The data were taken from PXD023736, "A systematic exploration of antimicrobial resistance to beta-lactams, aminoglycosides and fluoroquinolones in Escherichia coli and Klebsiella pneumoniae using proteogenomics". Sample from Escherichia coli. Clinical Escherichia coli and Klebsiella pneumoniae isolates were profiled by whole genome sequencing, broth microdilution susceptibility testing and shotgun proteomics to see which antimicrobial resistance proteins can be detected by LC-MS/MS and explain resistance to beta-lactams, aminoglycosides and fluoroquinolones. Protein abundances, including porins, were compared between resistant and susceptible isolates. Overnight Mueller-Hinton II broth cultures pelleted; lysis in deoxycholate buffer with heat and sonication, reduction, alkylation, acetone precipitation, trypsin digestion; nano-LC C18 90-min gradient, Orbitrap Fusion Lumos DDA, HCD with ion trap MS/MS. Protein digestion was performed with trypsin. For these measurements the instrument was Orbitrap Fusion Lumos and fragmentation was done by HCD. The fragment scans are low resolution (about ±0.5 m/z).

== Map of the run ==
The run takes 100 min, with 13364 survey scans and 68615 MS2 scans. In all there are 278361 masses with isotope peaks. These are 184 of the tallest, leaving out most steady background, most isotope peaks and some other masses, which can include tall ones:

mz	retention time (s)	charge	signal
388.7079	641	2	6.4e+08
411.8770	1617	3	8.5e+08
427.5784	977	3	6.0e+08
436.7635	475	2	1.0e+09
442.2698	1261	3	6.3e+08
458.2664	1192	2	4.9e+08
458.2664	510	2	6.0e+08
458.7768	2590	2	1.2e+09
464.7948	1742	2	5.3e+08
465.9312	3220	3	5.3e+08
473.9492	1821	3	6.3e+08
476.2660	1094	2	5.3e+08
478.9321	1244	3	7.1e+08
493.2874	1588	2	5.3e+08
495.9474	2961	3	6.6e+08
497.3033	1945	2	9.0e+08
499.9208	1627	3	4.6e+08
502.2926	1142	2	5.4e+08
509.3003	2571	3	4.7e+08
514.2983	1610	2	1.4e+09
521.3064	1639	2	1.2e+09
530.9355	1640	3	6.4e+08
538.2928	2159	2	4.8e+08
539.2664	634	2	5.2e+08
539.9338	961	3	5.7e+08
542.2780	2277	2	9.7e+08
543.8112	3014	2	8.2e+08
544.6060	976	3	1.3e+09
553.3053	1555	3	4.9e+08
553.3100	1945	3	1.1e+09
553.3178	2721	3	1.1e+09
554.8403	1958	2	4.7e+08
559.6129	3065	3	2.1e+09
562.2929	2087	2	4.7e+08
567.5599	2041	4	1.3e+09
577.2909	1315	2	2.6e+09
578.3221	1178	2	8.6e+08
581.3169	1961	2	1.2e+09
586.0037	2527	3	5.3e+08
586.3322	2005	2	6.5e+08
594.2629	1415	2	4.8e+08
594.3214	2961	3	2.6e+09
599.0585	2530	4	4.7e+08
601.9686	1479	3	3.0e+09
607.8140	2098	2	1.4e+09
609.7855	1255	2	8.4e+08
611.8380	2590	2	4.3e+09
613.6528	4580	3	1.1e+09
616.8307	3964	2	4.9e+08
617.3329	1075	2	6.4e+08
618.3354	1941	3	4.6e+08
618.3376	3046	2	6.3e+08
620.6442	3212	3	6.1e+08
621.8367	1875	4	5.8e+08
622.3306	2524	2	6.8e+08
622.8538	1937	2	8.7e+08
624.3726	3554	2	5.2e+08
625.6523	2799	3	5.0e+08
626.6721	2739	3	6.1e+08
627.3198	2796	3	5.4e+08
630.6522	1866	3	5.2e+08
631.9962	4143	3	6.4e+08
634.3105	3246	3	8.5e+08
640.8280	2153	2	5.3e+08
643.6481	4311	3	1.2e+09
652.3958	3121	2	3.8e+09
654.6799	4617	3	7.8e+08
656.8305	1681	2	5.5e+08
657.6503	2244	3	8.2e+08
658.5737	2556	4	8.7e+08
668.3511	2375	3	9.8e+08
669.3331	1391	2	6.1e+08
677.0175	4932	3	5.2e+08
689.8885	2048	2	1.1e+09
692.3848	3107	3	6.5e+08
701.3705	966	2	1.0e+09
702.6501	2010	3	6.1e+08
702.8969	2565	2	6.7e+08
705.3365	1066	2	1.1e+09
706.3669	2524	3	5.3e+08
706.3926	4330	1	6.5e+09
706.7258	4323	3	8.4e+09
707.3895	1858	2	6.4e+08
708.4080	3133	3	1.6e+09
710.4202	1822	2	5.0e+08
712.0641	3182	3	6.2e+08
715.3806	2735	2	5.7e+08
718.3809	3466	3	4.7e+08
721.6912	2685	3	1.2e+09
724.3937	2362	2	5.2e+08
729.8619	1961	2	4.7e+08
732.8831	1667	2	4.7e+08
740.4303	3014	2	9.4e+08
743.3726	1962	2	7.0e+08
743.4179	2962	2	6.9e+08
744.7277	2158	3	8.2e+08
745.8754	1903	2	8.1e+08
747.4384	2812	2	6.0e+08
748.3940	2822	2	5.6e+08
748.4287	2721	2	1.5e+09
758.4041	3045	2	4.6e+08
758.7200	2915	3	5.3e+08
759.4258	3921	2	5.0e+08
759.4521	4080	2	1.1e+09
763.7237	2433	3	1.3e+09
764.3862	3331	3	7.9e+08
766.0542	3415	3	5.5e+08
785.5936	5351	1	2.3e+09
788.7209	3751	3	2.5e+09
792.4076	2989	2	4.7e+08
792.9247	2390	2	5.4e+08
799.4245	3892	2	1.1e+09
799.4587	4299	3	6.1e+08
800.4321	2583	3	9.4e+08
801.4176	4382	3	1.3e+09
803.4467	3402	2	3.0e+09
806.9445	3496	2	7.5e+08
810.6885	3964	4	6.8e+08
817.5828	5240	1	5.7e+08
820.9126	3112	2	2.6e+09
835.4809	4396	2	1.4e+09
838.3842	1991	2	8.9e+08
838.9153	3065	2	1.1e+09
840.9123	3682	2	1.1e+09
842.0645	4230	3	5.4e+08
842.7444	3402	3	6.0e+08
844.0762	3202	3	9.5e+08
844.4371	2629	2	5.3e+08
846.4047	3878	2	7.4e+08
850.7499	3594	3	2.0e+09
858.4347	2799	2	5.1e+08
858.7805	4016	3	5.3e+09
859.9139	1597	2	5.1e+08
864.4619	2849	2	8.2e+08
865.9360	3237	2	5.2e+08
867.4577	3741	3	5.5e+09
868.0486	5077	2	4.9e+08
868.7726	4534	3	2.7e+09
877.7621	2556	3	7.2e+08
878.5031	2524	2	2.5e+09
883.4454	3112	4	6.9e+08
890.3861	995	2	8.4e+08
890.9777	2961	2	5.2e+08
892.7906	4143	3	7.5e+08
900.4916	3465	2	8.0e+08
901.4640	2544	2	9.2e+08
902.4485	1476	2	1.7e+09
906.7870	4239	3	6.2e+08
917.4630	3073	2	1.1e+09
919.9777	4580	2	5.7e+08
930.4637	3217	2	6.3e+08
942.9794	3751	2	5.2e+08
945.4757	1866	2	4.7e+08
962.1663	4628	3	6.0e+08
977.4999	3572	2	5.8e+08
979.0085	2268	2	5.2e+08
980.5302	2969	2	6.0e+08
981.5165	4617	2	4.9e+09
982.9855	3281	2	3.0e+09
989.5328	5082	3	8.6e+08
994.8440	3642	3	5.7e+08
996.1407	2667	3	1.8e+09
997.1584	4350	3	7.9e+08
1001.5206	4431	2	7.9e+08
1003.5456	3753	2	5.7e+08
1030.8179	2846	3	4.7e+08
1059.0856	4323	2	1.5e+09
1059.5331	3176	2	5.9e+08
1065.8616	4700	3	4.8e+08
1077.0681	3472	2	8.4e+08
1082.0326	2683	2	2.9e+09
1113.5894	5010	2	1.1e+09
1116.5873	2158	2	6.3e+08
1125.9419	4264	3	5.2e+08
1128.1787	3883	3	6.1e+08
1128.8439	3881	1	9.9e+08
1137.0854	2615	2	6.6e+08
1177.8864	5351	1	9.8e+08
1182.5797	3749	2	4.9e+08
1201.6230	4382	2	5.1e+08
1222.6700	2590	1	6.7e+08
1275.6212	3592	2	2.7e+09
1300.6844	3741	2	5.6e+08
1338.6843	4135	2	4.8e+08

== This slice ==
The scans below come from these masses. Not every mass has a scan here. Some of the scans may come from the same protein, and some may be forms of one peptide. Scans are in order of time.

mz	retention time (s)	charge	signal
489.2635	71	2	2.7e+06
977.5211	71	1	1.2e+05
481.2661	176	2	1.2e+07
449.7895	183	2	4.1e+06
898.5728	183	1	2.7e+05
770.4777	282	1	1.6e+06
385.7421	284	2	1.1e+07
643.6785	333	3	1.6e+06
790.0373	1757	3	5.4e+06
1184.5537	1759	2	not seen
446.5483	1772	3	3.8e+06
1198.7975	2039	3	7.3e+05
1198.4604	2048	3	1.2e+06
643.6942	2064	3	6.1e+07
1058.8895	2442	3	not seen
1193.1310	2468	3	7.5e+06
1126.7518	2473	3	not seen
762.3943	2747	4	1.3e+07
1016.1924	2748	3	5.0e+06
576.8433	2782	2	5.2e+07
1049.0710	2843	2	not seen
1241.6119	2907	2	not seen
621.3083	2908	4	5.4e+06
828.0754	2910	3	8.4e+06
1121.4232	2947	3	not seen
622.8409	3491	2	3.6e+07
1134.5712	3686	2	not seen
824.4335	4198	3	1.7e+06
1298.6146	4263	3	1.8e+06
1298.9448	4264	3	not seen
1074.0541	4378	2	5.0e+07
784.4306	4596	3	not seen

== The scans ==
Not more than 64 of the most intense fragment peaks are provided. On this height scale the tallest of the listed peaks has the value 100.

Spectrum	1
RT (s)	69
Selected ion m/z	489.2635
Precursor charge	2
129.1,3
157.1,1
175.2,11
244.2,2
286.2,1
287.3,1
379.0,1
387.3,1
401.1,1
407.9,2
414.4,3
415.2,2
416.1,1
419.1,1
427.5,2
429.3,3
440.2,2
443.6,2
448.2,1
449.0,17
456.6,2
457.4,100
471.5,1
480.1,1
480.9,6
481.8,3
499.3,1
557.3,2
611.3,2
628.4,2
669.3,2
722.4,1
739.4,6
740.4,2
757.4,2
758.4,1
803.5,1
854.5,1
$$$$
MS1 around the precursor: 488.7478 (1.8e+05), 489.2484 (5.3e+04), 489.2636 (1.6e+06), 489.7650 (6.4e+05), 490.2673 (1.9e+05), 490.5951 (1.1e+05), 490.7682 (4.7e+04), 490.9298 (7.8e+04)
What each peak is:
y1	175.2
a1	129.1
Sequence: REEM[Oxidation]IKR
Match probability: 90%
From: Glutaredoxin 3 (grxC, P0AC64)

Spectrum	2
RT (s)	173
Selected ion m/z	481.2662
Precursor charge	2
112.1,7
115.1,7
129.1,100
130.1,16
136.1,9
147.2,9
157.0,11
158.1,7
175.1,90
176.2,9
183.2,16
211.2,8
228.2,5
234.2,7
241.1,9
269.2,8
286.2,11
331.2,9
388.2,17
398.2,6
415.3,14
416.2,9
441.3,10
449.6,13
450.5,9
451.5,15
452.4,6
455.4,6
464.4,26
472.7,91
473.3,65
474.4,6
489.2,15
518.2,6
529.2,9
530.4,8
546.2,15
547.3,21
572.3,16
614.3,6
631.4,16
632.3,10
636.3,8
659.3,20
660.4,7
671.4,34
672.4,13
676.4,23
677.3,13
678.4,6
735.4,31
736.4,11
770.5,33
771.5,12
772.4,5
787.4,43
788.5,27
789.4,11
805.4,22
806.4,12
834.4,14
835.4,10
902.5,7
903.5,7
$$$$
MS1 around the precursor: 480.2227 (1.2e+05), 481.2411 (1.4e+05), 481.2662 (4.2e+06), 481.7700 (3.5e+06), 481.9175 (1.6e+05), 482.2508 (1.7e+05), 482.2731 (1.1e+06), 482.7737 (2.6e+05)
What each peak is:
y1	175.1
y4	547.3
y5	676.4
y6	805.4
b2	286.2
b3	415.3
b4	546.2
b5	659.3
b6	787.4
y1-H2O	157.0
b2-NH3	269.2
b3-NH3	398.2
b4-NH3	529.2
b6-NH3	770.5
a1	129.1
a4	518.2
a5	631.4
b5 13C	660.4
y5 13C	677.3
b6-NH3 13C	771.5
y6 13C	806.4
Sequence: REEMIKR
Match probability: 99%
From: Glutaredoxin 3 (grxC, P0AC64)

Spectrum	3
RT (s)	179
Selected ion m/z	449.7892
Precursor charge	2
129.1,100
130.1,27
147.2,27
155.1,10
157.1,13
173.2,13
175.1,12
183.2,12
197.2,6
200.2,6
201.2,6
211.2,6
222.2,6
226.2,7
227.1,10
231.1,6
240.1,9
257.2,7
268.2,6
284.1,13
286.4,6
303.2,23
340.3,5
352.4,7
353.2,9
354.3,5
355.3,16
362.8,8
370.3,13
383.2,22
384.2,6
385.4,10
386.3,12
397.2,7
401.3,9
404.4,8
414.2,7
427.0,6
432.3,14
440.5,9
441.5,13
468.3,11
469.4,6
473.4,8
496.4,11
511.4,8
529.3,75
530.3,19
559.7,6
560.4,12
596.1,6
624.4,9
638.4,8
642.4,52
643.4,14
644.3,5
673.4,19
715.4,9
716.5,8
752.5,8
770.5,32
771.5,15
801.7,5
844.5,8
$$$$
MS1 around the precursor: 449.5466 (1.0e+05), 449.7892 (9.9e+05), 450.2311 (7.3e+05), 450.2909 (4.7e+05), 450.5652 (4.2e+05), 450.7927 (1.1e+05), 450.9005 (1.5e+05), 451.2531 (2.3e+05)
What each peak is:
y1	147.2
y3	303.2
y4	432.3
y5	529.3
y6	642.4
y7	770.5
b2	257.2
b3	370.3
y1-H2O	129.1
y4-H2O	414.2
y5-H2O	511.4
y6-H2O	624.4
b2-NH3	240.1
b3-H2O	352.4
b3-NH3	353.2
y5 13C	530.3
y6 13C	643.4
y7 13C	771.5
Sequence: KKLPEGVK
Match probability: 99%
From: Thiol:disulfide interchange protein DsbA (dsbA, P0AEG5)

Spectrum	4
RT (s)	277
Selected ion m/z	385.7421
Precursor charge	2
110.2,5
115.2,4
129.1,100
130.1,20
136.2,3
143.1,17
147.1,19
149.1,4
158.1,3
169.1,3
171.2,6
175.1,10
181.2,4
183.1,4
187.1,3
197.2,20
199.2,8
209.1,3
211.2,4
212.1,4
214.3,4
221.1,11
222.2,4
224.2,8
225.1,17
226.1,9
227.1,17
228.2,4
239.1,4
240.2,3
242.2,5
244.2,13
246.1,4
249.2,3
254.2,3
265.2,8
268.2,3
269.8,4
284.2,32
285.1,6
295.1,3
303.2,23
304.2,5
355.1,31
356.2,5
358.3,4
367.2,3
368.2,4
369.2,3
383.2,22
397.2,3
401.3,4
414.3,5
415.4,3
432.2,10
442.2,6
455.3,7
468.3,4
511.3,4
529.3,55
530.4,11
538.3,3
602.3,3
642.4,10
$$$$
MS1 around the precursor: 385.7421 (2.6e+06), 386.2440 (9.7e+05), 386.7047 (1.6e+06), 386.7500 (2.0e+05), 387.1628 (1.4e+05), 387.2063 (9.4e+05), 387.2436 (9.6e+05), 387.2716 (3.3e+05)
Against scan 3, the neutral mass is about 128.09 Da lighter. Shared peaks include that scan's y1, y3, y4, y5 and y6. Moved by the same mass: that scan's b3 to 242.2 (b2 here).
What each peak is:
y1	147.1
y2	246.1
y3	303.2
y4	432.2
y5	529.3
y5++	265.2
y6	642.4
b2	242.2
b4	468.3
y1-H2O	129.1
y4-H2O	414.3
y5-H2O	511.3
b2-H2O	224.2
b2-NH3	225.1
y5 13C	530.4
Sequence: KLPEGVK
Match probability: 99%
From: Thiol:disulfide interchange protein DsbA (dsbA, P0AEG5)

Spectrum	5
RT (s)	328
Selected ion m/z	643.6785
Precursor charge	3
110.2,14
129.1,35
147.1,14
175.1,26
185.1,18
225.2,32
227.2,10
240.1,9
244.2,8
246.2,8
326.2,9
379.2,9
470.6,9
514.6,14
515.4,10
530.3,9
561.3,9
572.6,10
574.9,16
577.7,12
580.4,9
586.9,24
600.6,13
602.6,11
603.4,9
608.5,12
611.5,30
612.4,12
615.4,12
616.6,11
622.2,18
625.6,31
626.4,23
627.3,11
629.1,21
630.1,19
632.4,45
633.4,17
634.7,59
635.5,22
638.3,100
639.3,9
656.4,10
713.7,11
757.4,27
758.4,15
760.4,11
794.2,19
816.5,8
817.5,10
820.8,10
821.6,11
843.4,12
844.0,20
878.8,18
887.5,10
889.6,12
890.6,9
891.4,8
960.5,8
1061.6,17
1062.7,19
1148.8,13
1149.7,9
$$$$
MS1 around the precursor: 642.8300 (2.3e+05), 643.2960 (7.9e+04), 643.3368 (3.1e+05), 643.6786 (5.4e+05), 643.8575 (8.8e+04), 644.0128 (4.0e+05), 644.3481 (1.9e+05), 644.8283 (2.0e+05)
What each peak is:
y1	175.1
y4	530.3
y7	757.4
y7++	379.2
y11++	572.6
b11++	586.9
b16++	820.8
b2-H2O	240.1
y12++ or b12++	622.2
y7 13C	758.4
Sequence: EQATQEVLMAAAVGKLNR
Match probability: 75%
Also possible: NMRDLKGPQFLHIMTK, 5%
From: Ribose import ATP-binding protein RbsA 1 (rbsA1, Q8XAW7) (or a close relative), if the peptide is right

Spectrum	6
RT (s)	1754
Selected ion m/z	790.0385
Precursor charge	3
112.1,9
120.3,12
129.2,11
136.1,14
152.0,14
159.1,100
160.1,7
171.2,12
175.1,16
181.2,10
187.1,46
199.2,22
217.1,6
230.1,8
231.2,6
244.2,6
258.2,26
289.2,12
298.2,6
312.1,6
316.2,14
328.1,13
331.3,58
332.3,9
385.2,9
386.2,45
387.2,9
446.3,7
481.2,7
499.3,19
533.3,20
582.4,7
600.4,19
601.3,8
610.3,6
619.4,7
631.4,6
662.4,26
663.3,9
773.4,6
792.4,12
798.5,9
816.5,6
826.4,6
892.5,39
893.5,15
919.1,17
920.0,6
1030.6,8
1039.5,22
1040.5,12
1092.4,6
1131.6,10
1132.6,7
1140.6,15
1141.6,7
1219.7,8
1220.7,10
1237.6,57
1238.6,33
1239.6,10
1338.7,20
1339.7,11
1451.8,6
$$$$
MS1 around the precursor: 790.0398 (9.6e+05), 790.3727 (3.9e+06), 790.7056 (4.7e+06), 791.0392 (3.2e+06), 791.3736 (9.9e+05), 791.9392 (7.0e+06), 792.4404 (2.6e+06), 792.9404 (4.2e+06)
What each peak is:
y1	175.1
y3	331.3
y4	446.3
y5	533.3
y6	662.4
y8	892.5
y9	1039.5
y10	1140.6
y11	1237.6
y11++	619.4
y12	1338.7
y13	1451.8
y16++	919.1
b2	187.1
b3	316.2
b9	1030.6
b10	1131.6
y7-H2O	773.4
y11-H2O	1219.7
y11-H2O++	610.3
b3-H2O	298.2
b4-H2O	385.2
a2	159.1
F immonium	120.3
y6 13C	663.3
y8 13C	893.5
y9 13C	1040.5
b10 13C	1132.6
y11 13C	1238.6
y12 13C	1339.7
Sequence: SVESEPC[Carbamidomethyl]KITPTFTEESDGVR
Match probability: 99%
From: UPF0381 protein YfcZ (yfcZ, P0AD33)

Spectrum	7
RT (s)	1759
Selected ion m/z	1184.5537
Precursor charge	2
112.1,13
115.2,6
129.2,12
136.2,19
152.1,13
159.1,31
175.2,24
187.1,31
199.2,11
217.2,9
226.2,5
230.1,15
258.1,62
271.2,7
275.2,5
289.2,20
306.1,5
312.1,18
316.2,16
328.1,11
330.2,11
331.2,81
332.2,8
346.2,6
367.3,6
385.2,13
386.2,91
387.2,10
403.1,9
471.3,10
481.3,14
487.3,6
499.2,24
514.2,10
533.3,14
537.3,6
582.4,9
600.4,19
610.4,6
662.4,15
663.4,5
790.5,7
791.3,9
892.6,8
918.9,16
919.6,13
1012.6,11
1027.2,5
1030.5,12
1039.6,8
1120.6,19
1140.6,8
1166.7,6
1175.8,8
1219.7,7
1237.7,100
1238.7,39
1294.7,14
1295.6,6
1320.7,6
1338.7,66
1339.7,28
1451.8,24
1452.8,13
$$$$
The same neutral mass as scan 6, at another charge and at about the same time. Shared peaks include scan 6's y5, y6, y8, y9, y10, y11, y12 and y13.
What each peak is:
y1	175.2
y3	331.2
y5	533.3
y6	662.4
y7	791.3
y8	892.6
y9	1039.6
y10	1140.6
y11	1237.7
y12	1338.7
y13	1451.8
y14++	790.5
y18++	1027.2
b2	187.1
b3	316.2
b4	403.1
b9	1030.5
y11-H2O	1219.7
y11-H2O++	610.4
y12-H2O	1320.7
b4-H2O	385.2
b5-H2O	514.2
b9-H2O	1012.6
a2	159.1
prec-H2O++	1175.8
y6 13C	663.4
y11 13C	1238.7
y12 13C	1339.7
y13 13C	1452.8
Sequence: SVESEPC[Carbamidomethyl]KITPTFTEESDGVR
Match probability: 99%
From: UPF0381 protein YfcZ (yfcZ, P0AD33)

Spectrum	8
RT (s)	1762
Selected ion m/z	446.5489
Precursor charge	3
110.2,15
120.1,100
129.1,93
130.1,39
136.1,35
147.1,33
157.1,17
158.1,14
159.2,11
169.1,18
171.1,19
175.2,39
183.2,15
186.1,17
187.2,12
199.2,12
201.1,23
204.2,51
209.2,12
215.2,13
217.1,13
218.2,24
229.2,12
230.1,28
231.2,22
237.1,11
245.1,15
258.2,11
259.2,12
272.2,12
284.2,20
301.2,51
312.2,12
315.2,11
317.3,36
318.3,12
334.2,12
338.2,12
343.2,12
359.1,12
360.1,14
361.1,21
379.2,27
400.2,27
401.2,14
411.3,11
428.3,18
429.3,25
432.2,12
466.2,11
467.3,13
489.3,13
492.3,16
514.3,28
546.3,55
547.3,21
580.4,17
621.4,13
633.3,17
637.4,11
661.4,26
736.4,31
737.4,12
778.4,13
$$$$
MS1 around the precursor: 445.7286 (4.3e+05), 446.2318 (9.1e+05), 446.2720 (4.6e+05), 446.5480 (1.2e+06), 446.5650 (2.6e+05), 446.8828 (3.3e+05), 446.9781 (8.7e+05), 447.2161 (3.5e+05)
What each peak is:
y1	147.1
y2	204.2
y3	317.3
y4	432.2
y5	489.3
y6	546.3
b2	301.2
b3	400.2
b4	514.3
b5	661.4
y1-H2O	129.1
y2-H2O	186.1
H immonium	110.2
F immonium	120.1
Y immonium	136.1
y6 13C	547.3
Sequence: YHVNFMGGDLGK
Match probability: 99%
From: Thiol:disulfide interchange protein DsbA (dsbA, P0AEG5)

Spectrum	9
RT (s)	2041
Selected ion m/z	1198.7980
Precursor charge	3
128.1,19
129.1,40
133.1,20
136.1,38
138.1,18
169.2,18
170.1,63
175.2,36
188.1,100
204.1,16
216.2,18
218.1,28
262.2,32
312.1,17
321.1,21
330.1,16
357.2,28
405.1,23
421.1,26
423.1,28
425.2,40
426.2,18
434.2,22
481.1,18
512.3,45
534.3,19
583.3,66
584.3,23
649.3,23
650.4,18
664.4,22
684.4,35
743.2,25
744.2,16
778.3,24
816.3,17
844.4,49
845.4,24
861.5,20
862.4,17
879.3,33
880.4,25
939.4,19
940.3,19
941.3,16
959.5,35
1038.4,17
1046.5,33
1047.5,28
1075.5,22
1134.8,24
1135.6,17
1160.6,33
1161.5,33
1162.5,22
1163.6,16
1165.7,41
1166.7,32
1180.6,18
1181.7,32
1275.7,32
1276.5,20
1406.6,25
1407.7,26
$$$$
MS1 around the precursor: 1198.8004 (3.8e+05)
What each peak is:
y1	175.2
y2	262.2
y3	425.2
y4	512.3
y5	583.3
y6	684.4
y7	844.4
y8	959.5
y9	1046.5
y10	1160.6
y11	1275.7
y12	1406.6
b2	216.2
b5	534.3
b6	649.3
b8	879.3
b10	1075.5
a2	188.1
b7 or b13++	778.3
Y immonium	136.1
y5 13C	584.3
y7 13C	845.4
y9 13C	1047.5
y11 13C	1276.5
y12 13C	1407.7
Sequence: SKC[Carbamidomethyl]SADETPVC[Carbamidomethyl]C[Carbamidomethyl]C[Carbamidomethyl]M[Oxidation]DVGTIMDNSDC[Carbamidomethyl]TASYSR at M+1
Match probability: 75%
Also possible: SKC[Carbamidomethyl]SADETPVC[Carbamidomethyl]C[Carbamidomethyl]C[Carbamidomethyl]MDVGTIM[Oxidation]DNSDC[Carbamidomethyl]TASYSR at M+1, 15%; SKC[Carbamidomethyl]SADETPVC[Carbamidomethyl]C[Carbamidomethyl]C[Carbamidomethyl]M[Oxidation]DVGTIMDN[Deamidated]SDC[Carbamidomethyl]TASYSR, 5%
From: UPF0381 protein YfcZ (yfcZ, P0AD33)

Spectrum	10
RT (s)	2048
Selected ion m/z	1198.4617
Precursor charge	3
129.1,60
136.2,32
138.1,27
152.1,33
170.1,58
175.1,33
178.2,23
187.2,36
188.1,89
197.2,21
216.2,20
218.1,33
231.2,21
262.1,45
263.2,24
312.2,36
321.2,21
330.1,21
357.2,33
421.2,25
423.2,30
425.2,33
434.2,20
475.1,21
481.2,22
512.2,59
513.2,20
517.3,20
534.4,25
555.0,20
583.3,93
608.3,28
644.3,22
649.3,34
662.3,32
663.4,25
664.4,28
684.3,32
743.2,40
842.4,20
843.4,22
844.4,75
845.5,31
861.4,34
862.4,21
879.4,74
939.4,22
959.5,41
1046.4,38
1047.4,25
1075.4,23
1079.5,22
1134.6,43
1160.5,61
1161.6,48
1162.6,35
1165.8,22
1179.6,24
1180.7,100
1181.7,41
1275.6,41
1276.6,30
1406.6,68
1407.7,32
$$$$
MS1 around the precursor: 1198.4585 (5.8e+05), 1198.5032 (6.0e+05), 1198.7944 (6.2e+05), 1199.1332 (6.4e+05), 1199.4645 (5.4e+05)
What each peak is:
y1	175.1
y2	262.1
y3	425.2
y4	512.2
y5	583.3
y6	684.3
y7	844.4
y8	959.5
y9	1046.4
y10	1160.5
y11	1275.6
y12	1406.6
b2	216.2
b5	534.4
b6	649.3
b8	879.4
b10	1075.4
b5-NH3	517.3
b8-H2O	861.4
a2	188.1
Y immonium	136.2
y4 13C	513.2
y7 13C	845.5
y9 13C	1047.4
y10 13C	1161.6
y11 13C	1276.6
y12 13C	1407.7
Sequence: SKC[Carbamidomethyl]SADETPVC[Carbamidomethyl]C[Carbamidomethyl]C[Carbamidomethyl]M[Oxidation]DVGTIMDNSDC[Carbamidomethyl]TASYSR
Match probability: 90%
Also possible: SKC[Carbamidomethyl]SADETPVC[Carbamidomethyl]C[Carbamidomethyl]C[Carbamidomethyl]MDVGTIM[Oxidation]DNSDC[Carbamidomethyl]TASYSR, 5%
From: UPF0381 protein YfcZ (yfcZ, P0AD33)

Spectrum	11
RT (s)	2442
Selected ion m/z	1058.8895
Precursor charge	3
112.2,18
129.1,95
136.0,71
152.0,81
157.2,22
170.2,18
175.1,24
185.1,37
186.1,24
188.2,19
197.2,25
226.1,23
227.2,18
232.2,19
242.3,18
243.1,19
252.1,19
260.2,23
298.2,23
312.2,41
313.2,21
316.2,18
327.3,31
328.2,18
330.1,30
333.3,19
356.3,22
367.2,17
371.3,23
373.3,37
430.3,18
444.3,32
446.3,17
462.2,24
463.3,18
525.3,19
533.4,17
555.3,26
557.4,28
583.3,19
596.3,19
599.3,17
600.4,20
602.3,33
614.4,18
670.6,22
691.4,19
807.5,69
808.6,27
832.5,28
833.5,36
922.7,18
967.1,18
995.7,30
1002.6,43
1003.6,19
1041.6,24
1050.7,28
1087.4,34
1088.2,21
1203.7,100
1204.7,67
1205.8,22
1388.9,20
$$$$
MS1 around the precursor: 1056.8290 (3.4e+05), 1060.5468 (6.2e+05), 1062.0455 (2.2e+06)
What each peak is:
y1	175.1
y3	373.3
y4	444.3
y5	557.4
y7	807.5
y11	1203.7
y11++	602.3
y13	1388.9
y20++	1087.4
b2	242.3
b9	1002.6
b11++	614.4
y1-H2O	157.2
a3	327.3
y6 or b6	670.6
b17++ or y8	922.7
y7 13C	808.6
b9 13C	1003.6
y11 13C	1204.7
Sequence: KILEVSGC[Carbamidomethyl]DPQTTELDGKPLADHLLAPTR
Match probability: 99%
From: Phosphoribosylformylglycinamidine cyclo-ligase (purM, P08178)

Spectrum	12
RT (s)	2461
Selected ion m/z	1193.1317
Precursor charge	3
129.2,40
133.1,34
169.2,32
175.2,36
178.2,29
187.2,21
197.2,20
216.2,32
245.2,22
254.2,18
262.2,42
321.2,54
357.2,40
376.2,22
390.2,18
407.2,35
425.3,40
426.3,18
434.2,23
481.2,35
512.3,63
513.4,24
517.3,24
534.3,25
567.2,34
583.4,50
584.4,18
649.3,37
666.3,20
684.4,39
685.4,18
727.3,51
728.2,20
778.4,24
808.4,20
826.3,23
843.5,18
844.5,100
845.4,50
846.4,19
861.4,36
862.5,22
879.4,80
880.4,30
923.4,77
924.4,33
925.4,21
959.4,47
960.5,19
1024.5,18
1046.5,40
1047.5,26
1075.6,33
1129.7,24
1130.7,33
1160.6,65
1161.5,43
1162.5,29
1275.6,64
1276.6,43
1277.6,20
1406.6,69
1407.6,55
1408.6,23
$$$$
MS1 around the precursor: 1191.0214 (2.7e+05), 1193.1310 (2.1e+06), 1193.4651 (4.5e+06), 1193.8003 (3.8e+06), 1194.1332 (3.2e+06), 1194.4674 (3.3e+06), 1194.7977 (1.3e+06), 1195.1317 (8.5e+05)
Compared with scan 10, the neutral mass is about 15.99 Da lighter. Shared peaks include scan 10's y5, y6, y7, y8, y9, y10, y11 and y12.
What each peak is:
y1	175.2
y2	262.2
y3	425.3
y4	512.3
y5	583.4
y6	684.4
y7	844.5
y8	959.4
y9	1046.5
y10	1160.6
y11	1275.6
y12	1406.6
b2	216.2
b3	376.2
b5	534.3
b6	649.3
b7	778.4
b8	879.4
b10	1075.6
y2-NH3	245.2
y6-H2O	666.3
y7-H2O	826.3
b5-NH3	517.3
b8-H2O	861.4
y4 13C	513.4
y5 13C	584.4
y6 13C	685.4
y7 13C	845.4
b8-H2O 13C	862.5
b8 13C	880.4
y8 13C	960.5
y9 13C	1047.5
y10 13C	1161.5
y11 13C	1276.6
y12 13C	1407.6
Sequence: SKC[Carbamidomethyl]SADETPVC[Carbamidomethyl]C[Carbamidomethyl]C[Carbamidomethyl]MDVGTIMDNSDC[Carbamidomethyl]TASYSR
Match probability: 99%
From: UPF0381 protein YfcZ (yfcZ, P0AD33)

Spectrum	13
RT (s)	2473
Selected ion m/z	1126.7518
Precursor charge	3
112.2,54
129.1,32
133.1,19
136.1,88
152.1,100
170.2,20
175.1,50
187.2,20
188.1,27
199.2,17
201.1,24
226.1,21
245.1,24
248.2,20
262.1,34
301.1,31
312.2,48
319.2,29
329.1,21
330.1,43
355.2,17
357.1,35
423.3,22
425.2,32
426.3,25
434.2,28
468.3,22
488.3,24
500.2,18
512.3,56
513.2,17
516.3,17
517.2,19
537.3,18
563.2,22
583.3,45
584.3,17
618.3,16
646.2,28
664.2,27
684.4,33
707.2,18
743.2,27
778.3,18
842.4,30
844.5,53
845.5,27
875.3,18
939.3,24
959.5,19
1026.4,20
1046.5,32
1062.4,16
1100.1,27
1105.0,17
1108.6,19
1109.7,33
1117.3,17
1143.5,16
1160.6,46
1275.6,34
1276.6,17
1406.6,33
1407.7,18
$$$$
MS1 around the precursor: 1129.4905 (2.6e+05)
Compared with scan 10, the neutral mass is about 215.13 Da lighter. Shared peaks include that scan's y5, y6, y7, y8, y9, y10, y11 and y12. Moved by the same mass: scan 10's b5 to 319.2 (b3 here), b6 to 434.2 (b4 here), b8 to 664.2 (b6 here).
What each peak is:
y1	175.1
y2	262.1
y3	425.2
y4	512.3
y5	583.3
y6	684.4
y7	844.5
y8	959.5
y9	1046.5
y10	1160.6
y11	1275.6
y12	1406.6
y19++	1100.1
b2	248.2
b3	319.2
b4	434.2
b5	563.2
b6	664.2
b19++	1109.7
y2-NH3	245.1
y10-NH3	1143.5
b3-H2O	301.1
b6-H2O	646.2
b7-H2O	743.2
a1	133.1
b8-H2O or b14-H2O++	842.4
Y immonium	136.1
y4 13C	513.2
y5 13C	584.3
y7 13C	845.5
y11 13C	1276.6
y12 13C	1407.7
Sequence: C[Carbamidomethyl]SADETPVC[Carbamidomethyl]C[Carbamidomethyl]C[Carbamidomethyl]M[Oxidation]DVGTIMDNSDC[Carbamidomethyl]TASYSR
Match probability: 85%
Also possible: C[Carbamidomethyl]SADETPVC[Carbamidomethyl]C[Carbamidomethyl]C[Carbamidomethyl]MDVGTIM[Oxidation]DNSDC[Carbamidomethyl]TASYSR, 15%
From: UPF0381 protein YfcZ (yfcZ, P0AD33)

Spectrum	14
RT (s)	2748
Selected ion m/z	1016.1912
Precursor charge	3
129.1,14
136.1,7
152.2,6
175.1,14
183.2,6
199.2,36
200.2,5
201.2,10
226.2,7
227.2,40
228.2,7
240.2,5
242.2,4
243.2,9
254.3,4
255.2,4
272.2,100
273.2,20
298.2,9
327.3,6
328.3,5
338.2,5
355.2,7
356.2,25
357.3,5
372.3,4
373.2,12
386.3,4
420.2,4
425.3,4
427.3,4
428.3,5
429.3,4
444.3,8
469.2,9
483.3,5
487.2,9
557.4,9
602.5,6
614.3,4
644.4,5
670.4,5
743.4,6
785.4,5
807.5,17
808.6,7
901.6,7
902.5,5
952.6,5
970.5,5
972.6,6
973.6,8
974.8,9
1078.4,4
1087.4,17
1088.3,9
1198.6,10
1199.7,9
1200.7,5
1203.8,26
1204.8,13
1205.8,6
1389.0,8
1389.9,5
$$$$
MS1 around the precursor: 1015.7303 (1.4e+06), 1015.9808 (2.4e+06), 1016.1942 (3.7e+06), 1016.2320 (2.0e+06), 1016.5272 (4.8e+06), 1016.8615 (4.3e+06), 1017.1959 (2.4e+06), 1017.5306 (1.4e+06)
Compared with scan 11, this peptide measures about 128.09 Da lighter. Recurring here: that scan's y3, y4, y5, y7, y11, y11++, y13 and y20++.
What each peak is:
y1	175.1
y3	373.2
y4	444.3
y5	557.4
y6	670.4
y7	807.5
y11	1203.8
y11++	602.5
y13	1389.0
y18++	974.8
y20++	1087.4
b2	227.2
b3	356.2
y3-H2O	355.2
b3-H2O	338.2
a2	199.2
b3 13C	357.3
y7 13C	808.6
y11 13C	1204.8
y13 13C	1389.9
Sequence: ILEVSGC[Carbamidomethyl]DPQTTELDGKPLADHLLAPTR
Match probability: 99%
From: Phosphoribosylformylglycinamidine cyclo-ligase (purM, P08178)

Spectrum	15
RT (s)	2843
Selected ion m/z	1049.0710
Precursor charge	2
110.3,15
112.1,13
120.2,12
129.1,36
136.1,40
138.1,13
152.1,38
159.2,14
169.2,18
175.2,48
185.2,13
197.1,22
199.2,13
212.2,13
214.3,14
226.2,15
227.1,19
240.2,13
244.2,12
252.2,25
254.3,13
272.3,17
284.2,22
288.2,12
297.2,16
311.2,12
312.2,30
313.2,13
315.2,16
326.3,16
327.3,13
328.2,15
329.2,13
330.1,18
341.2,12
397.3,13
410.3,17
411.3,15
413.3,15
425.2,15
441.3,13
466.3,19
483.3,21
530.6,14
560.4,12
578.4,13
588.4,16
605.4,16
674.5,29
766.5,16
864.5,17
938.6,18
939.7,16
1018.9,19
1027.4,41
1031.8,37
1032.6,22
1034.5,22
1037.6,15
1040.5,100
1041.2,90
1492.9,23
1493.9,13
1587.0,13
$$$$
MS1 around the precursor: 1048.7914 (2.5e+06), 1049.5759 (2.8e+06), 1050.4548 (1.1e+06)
What each peak is:
y1	175.2
y4	483.3
y7	766.5
y10	1037.6
y14	1492.9
b2	244.2
b5	605.4
y2-H2O	214.3
y4-NH3	466.3
b2-H2O	226.2
b2-NH3	227.1
b4-NH3	441.3
b5-NH3	588.4
a1	129.1
a6	674.5
b3-NH3 or y3-H2O	328.2
prec-H2O++	1040.5
H immonium	110.3
F immonium	120.2
y14 13C	1493.9
Sequence: RSTIFPNMIGLTIAVHNGR
Match probability: 90%
From: Small ribosomal subunit protein uS19 (rpsS, P0A7U5)

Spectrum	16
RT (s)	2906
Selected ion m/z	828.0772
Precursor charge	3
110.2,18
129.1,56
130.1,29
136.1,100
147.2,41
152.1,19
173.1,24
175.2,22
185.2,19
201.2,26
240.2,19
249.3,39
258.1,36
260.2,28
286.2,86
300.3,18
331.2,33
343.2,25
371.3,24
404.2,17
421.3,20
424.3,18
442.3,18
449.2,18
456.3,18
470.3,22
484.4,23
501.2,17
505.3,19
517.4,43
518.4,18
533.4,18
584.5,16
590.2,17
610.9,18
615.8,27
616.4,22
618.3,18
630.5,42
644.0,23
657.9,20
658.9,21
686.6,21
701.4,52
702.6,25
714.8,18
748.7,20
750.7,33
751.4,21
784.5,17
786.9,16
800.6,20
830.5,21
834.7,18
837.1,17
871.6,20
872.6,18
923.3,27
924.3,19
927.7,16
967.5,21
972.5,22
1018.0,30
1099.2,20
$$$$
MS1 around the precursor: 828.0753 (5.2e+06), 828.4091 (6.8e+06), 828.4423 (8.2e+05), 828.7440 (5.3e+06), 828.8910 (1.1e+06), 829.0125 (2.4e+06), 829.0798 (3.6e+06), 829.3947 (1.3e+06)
What each peak is:
y1	147.2
y2	260.2
y3	331.2
y5	517.4
y6	630.5
y7	701.4
y9	871.6
y10	972.5
y19++	1018.0
y20++	1099.2
b2	173.1
b3	286.2
b4	449.2
b10++	584.5
y1-H2O	129.1
y4-H2O	442.3
a3	258.1
a4	421.3
H immonium	110.2
Y immonium	136.1
y5 13C	518.4
y7 13C	702.6
Sequence: GDLYIDDHHTVEDTGLALGEALK
Match probability: 99%
From: Histidine biosynthesis bifunctional protein HisB (hisB, Q9S5G5)

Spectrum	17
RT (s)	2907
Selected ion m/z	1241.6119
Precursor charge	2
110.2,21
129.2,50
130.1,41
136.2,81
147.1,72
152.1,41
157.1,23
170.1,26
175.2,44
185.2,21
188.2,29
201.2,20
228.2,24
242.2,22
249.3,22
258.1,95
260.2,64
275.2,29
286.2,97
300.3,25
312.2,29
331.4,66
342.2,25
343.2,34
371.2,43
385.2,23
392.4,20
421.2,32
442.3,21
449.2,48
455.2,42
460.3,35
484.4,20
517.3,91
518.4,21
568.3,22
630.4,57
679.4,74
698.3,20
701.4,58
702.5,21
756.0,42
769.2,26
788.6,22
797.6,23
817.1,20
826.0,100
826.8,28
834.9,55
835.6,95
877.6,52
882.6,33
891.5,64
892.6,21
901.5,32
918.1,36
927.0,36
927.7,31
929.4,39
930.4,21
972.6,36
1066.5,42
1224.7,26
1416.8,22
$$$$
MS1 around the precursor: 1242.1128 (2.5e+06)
The same neutral mass as scan 16, in a different charge state and at about the same time. Shared peaks include that scan's b4, y1, y2, y3, y5, y6, y7 and y10.
What each peak is:
y1	147.1
y2	260.2
y3	331.4
y4	460.3
y5	517.3
y6	630.4
y7	701.4
y10	972.6
y14	1416.8
b3	286.2
b4	449.2
b8	929.4
b9	1066.5
b12++	698.3
b13++	756.0
b15++	834.9
b16++	891.5
b17++	927.0
y1-H2O	129.2
y2-H2O	242.2
y4-H2O	442.3
a3	258.1
a4	421.2
y8-NH3 or b14-H2O++	797.6
H immonium	110.2
Y immonium	136.2
y5 13C	518.4
y7 13C	702.5
b8 13C	930.4
Sequence: GDLYIDDHHTVEDTGLALGEALK
Match probability: 99%
From: Histidine biosynthesis bifunctional protein HisB (hisB, Q9S5G5)

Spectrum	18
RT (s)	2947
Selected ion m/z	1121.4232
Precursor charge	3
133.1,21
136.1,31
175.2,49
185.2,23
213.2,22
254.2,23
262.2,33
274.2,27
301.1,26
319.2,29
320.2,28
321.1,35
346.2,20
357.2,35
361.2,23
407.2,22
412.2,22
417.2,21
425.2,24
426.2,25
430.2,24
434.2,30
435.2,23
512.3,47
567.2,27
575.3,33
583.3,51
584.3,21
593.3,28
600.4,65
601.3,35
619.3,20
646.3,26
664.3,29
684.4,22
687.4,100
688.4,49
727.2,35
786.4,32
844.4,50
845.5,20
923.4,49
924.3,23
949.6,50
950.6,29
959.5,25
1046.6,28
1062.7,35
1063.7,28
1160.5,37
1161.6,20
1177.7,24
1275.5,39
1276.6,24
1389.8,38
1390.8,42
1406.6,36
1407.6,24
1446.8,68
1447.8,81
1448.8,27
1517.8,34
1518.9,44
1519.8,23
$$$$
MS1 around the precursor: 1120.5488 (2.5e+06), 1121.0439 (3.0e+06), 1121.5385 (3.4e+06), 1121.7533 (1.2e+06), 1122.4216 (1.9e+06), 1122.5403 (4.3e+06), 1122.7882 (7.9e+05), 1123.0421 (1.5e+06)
Compared with scan 13, this peptide measures about 15.99 Da lighter. Shared peaks include scan 13's y5, y6, y7, y8, y9, y10, y11 and y12.
What each peak is:
y1	175.2
y2	262.2
y3	425.2
y3++	213.2
y4	512.3
y5	583.3
y6	684.4
y7	844.4
y8	959.5
y9	1046.6
y10	1160.5
y11	1275.5
y12	1406.6
b3	319.2
b4	434.2
b6	664.3
b24++	1390.8
y3-H2O	407.2
b3-H2O	301.1
b6-H2O	646.3
a1	133.1
Y immonium	136.1
y5 13C	584.3
y7 13C	845.5
y10 13C	1161.6
y11 13C	1276.6
y12 13C	1407.6
Sequence: C[Carbamidomethyl]SADETPVC[Carbamidomethyl]C[Carbamidomethyl]C[Carbamidomethyl]MDVGTIMDNSDC[Carbamidomethyl]TASYSR
Match probability: 99%
From: UPF0381 protein YfcZ (yfcZ, P0AD33)

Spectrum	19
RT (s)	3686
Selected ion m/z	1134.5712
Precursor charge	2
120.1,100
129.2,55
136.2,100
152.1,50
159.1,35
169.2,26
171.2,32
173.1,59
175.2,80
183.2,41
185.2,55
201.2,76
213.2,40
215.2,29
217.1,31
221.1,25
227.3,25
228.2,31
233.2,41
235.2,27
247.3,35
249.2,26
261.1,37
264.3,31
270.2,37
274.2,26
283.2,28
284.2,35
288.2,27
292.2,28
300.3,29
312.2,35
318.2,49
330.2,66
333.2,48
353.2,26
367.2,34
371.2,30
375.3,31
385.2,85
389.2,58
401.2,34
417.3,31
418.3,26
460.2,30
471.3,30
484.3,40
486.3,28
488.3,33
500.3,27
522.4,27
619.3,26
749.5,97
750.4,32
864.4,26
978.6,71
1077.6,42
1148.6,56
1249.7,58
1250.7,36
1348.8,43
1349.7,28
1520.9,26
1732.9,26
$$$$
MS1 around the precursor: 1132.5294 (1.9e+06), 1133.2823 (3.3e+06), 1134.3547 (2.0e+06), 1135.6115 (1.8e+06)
What each peak is:
y1	175.2
y2	288.2
y3	375.3
y4	522.4
y6	749.5
y7	864.4
y8	978.6
y9	1077.6
y10	1148.6
y11	1249.7
y12	1348.8
y14	1520.9
y16	1732.9
b2	201.2
y2-H2O	270.2
y5-NH3	619.3
b2-H2O	183.2
b3-H2O	330.2
b4-H2O	417.3
a2	173.1
F immonium	120.1
y6 13C	750.4
y11 13C	1250.7
y12 13C	1349.7
Sequence: VTFSTPDGDVTAVNDLNFSLR
Match probability: 90%
From: Oligopeptide transport ATP-binding protein OppD (oppD, P76027)

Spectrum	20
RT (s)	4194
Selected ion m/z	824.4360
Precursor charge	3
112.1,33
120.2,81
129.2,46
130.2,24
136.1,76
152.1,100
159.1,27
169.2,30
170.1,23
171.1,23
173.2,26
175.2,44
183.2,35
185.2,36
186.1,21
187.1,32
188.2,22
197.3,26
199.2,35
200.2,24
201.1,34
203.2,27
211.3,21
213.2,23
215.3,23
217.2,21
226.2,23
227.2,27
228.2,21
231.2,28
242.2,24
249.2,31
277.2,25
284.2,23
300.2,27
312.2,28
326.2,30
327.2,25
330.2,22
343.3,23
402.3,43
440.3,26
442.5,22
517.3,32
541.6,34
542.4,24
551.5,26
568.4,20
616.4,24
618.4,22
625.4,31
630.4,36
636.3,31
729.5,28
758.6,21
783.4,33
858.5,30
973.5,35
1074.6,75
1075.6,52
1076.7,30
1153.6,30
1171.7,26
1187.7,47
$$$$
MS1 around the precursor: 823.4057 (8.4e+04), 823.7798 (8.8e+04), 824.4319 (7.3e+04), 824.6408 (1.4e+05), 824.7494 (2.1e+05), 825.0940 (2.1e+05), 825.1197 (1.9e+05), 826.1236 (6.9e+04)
What each peak is:
y1	175.2
y3	402.3
y4	517.3
y5	630.4
y6	729.5
y7	858.5
y8	973.5
y9	1074.6
y10	1187.7
b2	185.2
b7	636.3
b8	783.4
b12	1171.7
b7-H2O	618.4
b12-H2O	1153.6
F immonium	120.2
Sequence: IAHGGSIFTESAIITDEVIDNIR
Match probability: 90%
From: Propionate kinase (tdcD, Q8XAF1)

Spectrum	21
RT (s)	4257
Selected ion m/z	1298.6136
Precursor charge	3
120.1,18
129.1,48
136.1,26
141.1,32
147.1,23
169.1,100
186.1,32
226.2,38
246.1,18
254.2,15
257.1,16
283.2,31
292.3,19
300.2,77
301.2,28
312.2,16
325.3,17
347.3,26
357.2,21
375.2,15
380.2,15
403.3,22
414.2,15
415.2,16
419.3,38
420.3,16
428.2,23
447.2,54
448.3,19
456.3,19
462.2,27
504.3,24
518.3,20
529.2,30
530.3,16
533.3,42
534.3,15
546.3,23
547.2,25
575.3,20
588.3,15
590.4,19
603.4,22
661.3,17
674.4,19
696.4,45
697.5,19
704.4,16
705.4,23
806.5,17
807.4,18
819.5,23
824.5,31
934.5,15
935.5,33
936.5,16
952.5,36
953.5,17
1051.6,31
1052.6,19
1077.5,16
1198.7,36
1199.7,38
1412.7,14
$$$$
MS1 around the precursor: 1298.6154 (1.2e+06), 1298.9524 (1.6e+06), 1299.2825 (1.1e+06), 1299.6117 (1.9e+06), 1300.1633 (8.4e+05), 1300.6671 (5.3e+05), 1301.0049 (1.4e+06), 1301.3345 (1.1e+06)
What each peak is:
y1	147.1
y2	246.1
y3	347.3
y4	462.2
y5	533.3
y6	696.4
y7	824.5
y8	952.5
y9	1051.6
y10	1198.7
y12	1412.7
b3	254.2
b4	325.3
b5	456.3
b6	603.4
y7-H2O	806.5
y7-NH3	807.4
y8-H2O	934.5
y8-NH3	935.5
a3	226.2
a5	428.2
a6	575.3
a7	674.4
a2 or y1-H2O	129.1
F immonium	120.1
Y immonium	136.1
y5 13C	534.3
y6 13C	697.5
y8-NH3 13C	936.5
y8 13C	953.5
y9 13C	1052.6
Sequence: GVPAMFVN[Deamidated]GKYQLNPQGMDTSNMDVFVQQYADTVK
Match probability: 55%
Also possible: GVPAMFVNGKYQLN[Deamidated]PQGMDTSNMDVFVQQYADTVK, 10%; GVPAMFVNGKYQLNPQGMDTSN[Deamidated]MDVFVQQYADTVK, 10%; GVPAMFVNGKYQLNPQGMDTSNMDVFVQQYADTVK at M+1, 5%
From: Thiol:disulfide interchange protein DsbA (dsbA, P0AEG5)

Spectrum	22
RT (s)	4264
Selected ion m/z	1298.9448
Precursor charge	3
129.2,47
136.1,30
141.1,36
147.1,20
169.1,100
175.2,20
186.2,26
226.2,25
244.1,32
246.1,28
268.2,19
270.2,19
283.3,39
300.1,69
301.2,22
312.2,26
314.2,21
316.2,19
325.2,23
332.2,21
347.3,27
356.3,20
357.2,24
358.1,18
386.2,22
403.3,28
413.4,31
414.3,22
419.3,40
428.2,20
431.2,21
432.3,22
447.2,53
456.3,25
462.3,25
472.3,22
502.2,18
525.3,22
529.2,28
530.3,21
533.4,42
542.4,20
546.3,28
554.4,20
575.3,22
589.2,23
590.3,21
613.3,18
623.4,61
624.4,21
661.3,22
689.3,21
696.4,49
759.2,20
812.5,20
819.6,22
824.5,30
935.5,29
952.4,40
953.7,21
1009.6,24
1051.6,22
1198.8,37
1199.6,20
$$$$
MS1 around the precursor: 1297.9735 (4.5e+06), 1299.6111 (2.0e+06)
What each peak is:
y1	147.1
y2	246.1
y3	347.3
y4	462.3
y5	533.4
y6	696.4
y7	824.5
y8	952.4
y9	1051.6
y10	1198.8
b4	325.2
b5	456.3
y8-NH3	935.5
a3	226.2
a6	575.3
a2 or y1-H2O	129.2
Y immonium	136.1
y10 13C	1199.6
Sequence: GVPAMFVN[Deamidated]GKYQLNPQGMDTSNMDVFVQQYADTVK at M+1
Match probability: 55%
Also possible: GVPAMFVNGKYQLN[Deamidated]PQGMDTSNMDVFVQQYADTVK at M+1, 15%; GVPAMFVNGKYQLNPQGMDTSN[Deamidated]MDVFVQQYADTVK at M+1, 10%
From: Thiol:disulfide interchange protein DsbA (dsbA, P0AEG5), if the peptide is right

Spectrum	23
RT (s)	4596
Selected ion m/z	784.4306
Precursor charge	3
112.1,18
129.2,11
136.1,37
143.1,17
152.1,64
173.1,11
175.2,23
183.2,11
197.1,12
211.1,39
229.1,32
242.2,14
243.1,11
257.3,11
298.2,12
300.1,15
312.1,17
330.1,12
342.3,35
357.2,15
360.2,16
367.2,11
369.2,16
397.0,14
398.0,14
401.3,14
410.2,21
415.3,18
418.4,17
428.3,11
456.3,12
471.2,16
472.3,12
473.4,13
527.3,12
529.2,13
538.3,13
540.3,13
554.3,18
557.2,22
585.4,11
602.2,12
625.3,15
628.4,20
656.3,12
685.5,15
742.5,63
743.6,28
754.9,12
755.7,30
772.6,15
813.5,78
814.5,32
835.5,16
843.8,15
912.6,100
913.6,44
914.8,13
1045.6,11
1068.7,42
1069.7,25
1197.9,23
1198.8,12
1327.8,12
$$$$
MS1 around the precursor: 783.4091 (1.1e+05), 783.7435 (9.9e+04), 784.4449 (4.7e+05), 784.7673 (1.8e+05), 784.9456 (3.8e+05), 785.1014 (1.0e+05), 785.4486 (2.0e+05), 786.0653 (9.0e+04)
What each peak is:
y3	360.2
y4	473.4
y7	772.6
b2	229.1
b3	342.3
b4	471.2
y1-H2O	129.2
y4-NH3	456.3
b2-H2O	211.1
b6-H2O	625.3
y14++ or b14++	754.9
Sequence: [Acetyl]-SVIETATVPLAQQQADALLNVK
Match probability: 90%
From: Oligopeptide transport ATP-binding protein OppD (oppD, P76027)

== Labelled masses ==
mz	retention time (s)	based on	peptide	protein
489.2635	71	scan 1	REEM[Oxidation]IKR	grxC
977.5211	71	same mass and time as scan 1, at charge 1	REEM[Oxidation]IKR	grxC
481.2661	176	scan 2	REEMIKR	grxC
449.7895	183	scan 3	KKLPEGVK	dsbA
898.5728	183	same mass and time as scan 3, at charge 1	KKLPEGVK	dsbA
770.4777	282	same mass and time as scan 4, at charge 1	KLPEGVK	dsbA
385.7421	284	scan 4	KLPEGVK	dsbA
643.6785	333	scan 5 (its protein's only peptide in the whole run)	EQATQEVLMAAAVGKLNR (uncertain)	rbsA1 (or a close relative), if the peptide is right (rests on one peptide)
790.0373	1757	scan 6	SVESEPC[Carbamidomethyl]KITPTFTEESDGVR	yfcZ
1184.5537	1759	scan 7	SVESEPC[Carbamidomethyl]KITPTFTEESDGVR	yfcZ
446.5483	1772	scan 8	YHVNFMGGDLGK	dsbA
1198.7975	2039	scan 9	SKC[Carbamidomethyl]SADETPVC[Carbamidomethyl]C[Carbamidomethyl]C[Carbamidomethyl]M[Oxidation]DVGTIMDNSDC[Carbamidomethyl]TASYSR at M+1 (modification uncertain)	yfcZ
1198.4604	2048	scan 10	SKC[Carbamidomethyl]SADETPVC[Carbamidomethyl]C[Carbamidomethyl]C[Carbamidomethyl]M[Oxidation]DVGTIMDNSDC[Carbamidomethyl]TASYSR (site uncertain)	yfcZ
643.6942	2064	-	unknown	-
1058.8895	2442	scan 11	KILEVSGC[Carbamidomethyl]DPQTTELDGKPLADHLLAPTR	purM
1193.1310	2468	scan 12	SKC[Carbamidomethyl]SADETPVC[Carbamidomethyl]C[Carbamidomethyl]C[Carbamidomethyl]MDVGTIMDNSDC[Carbamidomethyl]TASYSR	yfcZ
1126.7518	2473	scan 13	C[Carbamidomethyl]SADETPVC[Carbamidomethyl]C[Carbamidomethyl]C[Carbamidomethyl]M[Oxidation]DVGTIMDNSDC[Carbamidomethyl]TASYSR (site uncertain)	yfcZ
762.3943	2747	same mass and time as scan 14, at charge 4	ILEVSGC[Carbamidomethyl]DPQTTELDGKPLADHLLAPTR	purM
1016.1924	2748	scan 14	ILEVSGC[Carbamidomethyl]DPQTTELDGKPLADHLLAPTR	purM
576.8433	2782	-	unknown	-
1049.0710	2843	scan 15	RSTIFPNMIGLTIAVHNGR	rpsS
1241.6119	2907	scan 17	GDLYIDDHHTVEDTGLALGEALK	hisB
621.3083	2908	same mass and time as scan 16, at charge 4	GDLYIDDHHTVEDTGLALGEALK	hisB
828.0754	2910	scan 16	GDLYIDDHHTVEDTGLALGEALK	hisB
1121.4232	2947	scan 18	C[Carbamidomethyl]SADETPVC[Carbamidomethyl]C[Carbamidomethyl]C[Carbamidomethyl]MDVGTIMDNSDC[Carbamidomethyl]TASYSR	yfcZ
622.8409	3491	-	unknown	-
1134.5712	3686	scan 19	VTFSTPDGDVTAVNDLNFSLR	oppD
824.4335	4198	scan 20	IAHGGSIFTESAIITDEVIDNIR	tdcD
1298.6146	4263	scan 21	GVPAMFVN[Deamidated]GKYQLNPQGMDTSNMDVFVQQYADTVK (uncertain)	dsbA
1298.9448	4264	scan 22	GVPAMFVN[Deamidated]GKYQLNPQGMDTSNMDVFVQQYADTVK at M+1 (uncertain)	dsbA, if the peptide is right
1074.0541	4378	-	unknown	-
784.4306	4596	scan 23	[Acetyl]-SVIETATVPLAQQQADALLNVK	oppD

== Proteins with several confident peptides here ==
- Scans 3, 4, 8 and 21: 4 peptides of Thiol:disulfide interchange protein DsbA (dsbA, P0AEG5). These scans cover residues 67-74, 78-89 and 168-202 of its 208 residues. Scan 22 may belong here too.
- Scans 6, 7, 9, 10, 12, 13 and 18: 3 peptides of UPF0381 protein YfcZ (yfcZ, P0AD33). These scans cover residues 2-32 and 53-73 of its 94 residues.
- Scans 11 and 14: 2 peptides of Phosphoribosylformylglycinamidine cyclo-ligase (purM, P08178). These scans cover residues 199-227 of its 345 residues.
- Scans 19 and 23: 2 peptides of Oligopeptide transport ATP-binding protein OppD (oppD, P76027). These scans cover residues 2-23 and 27-47 of its 337 residues.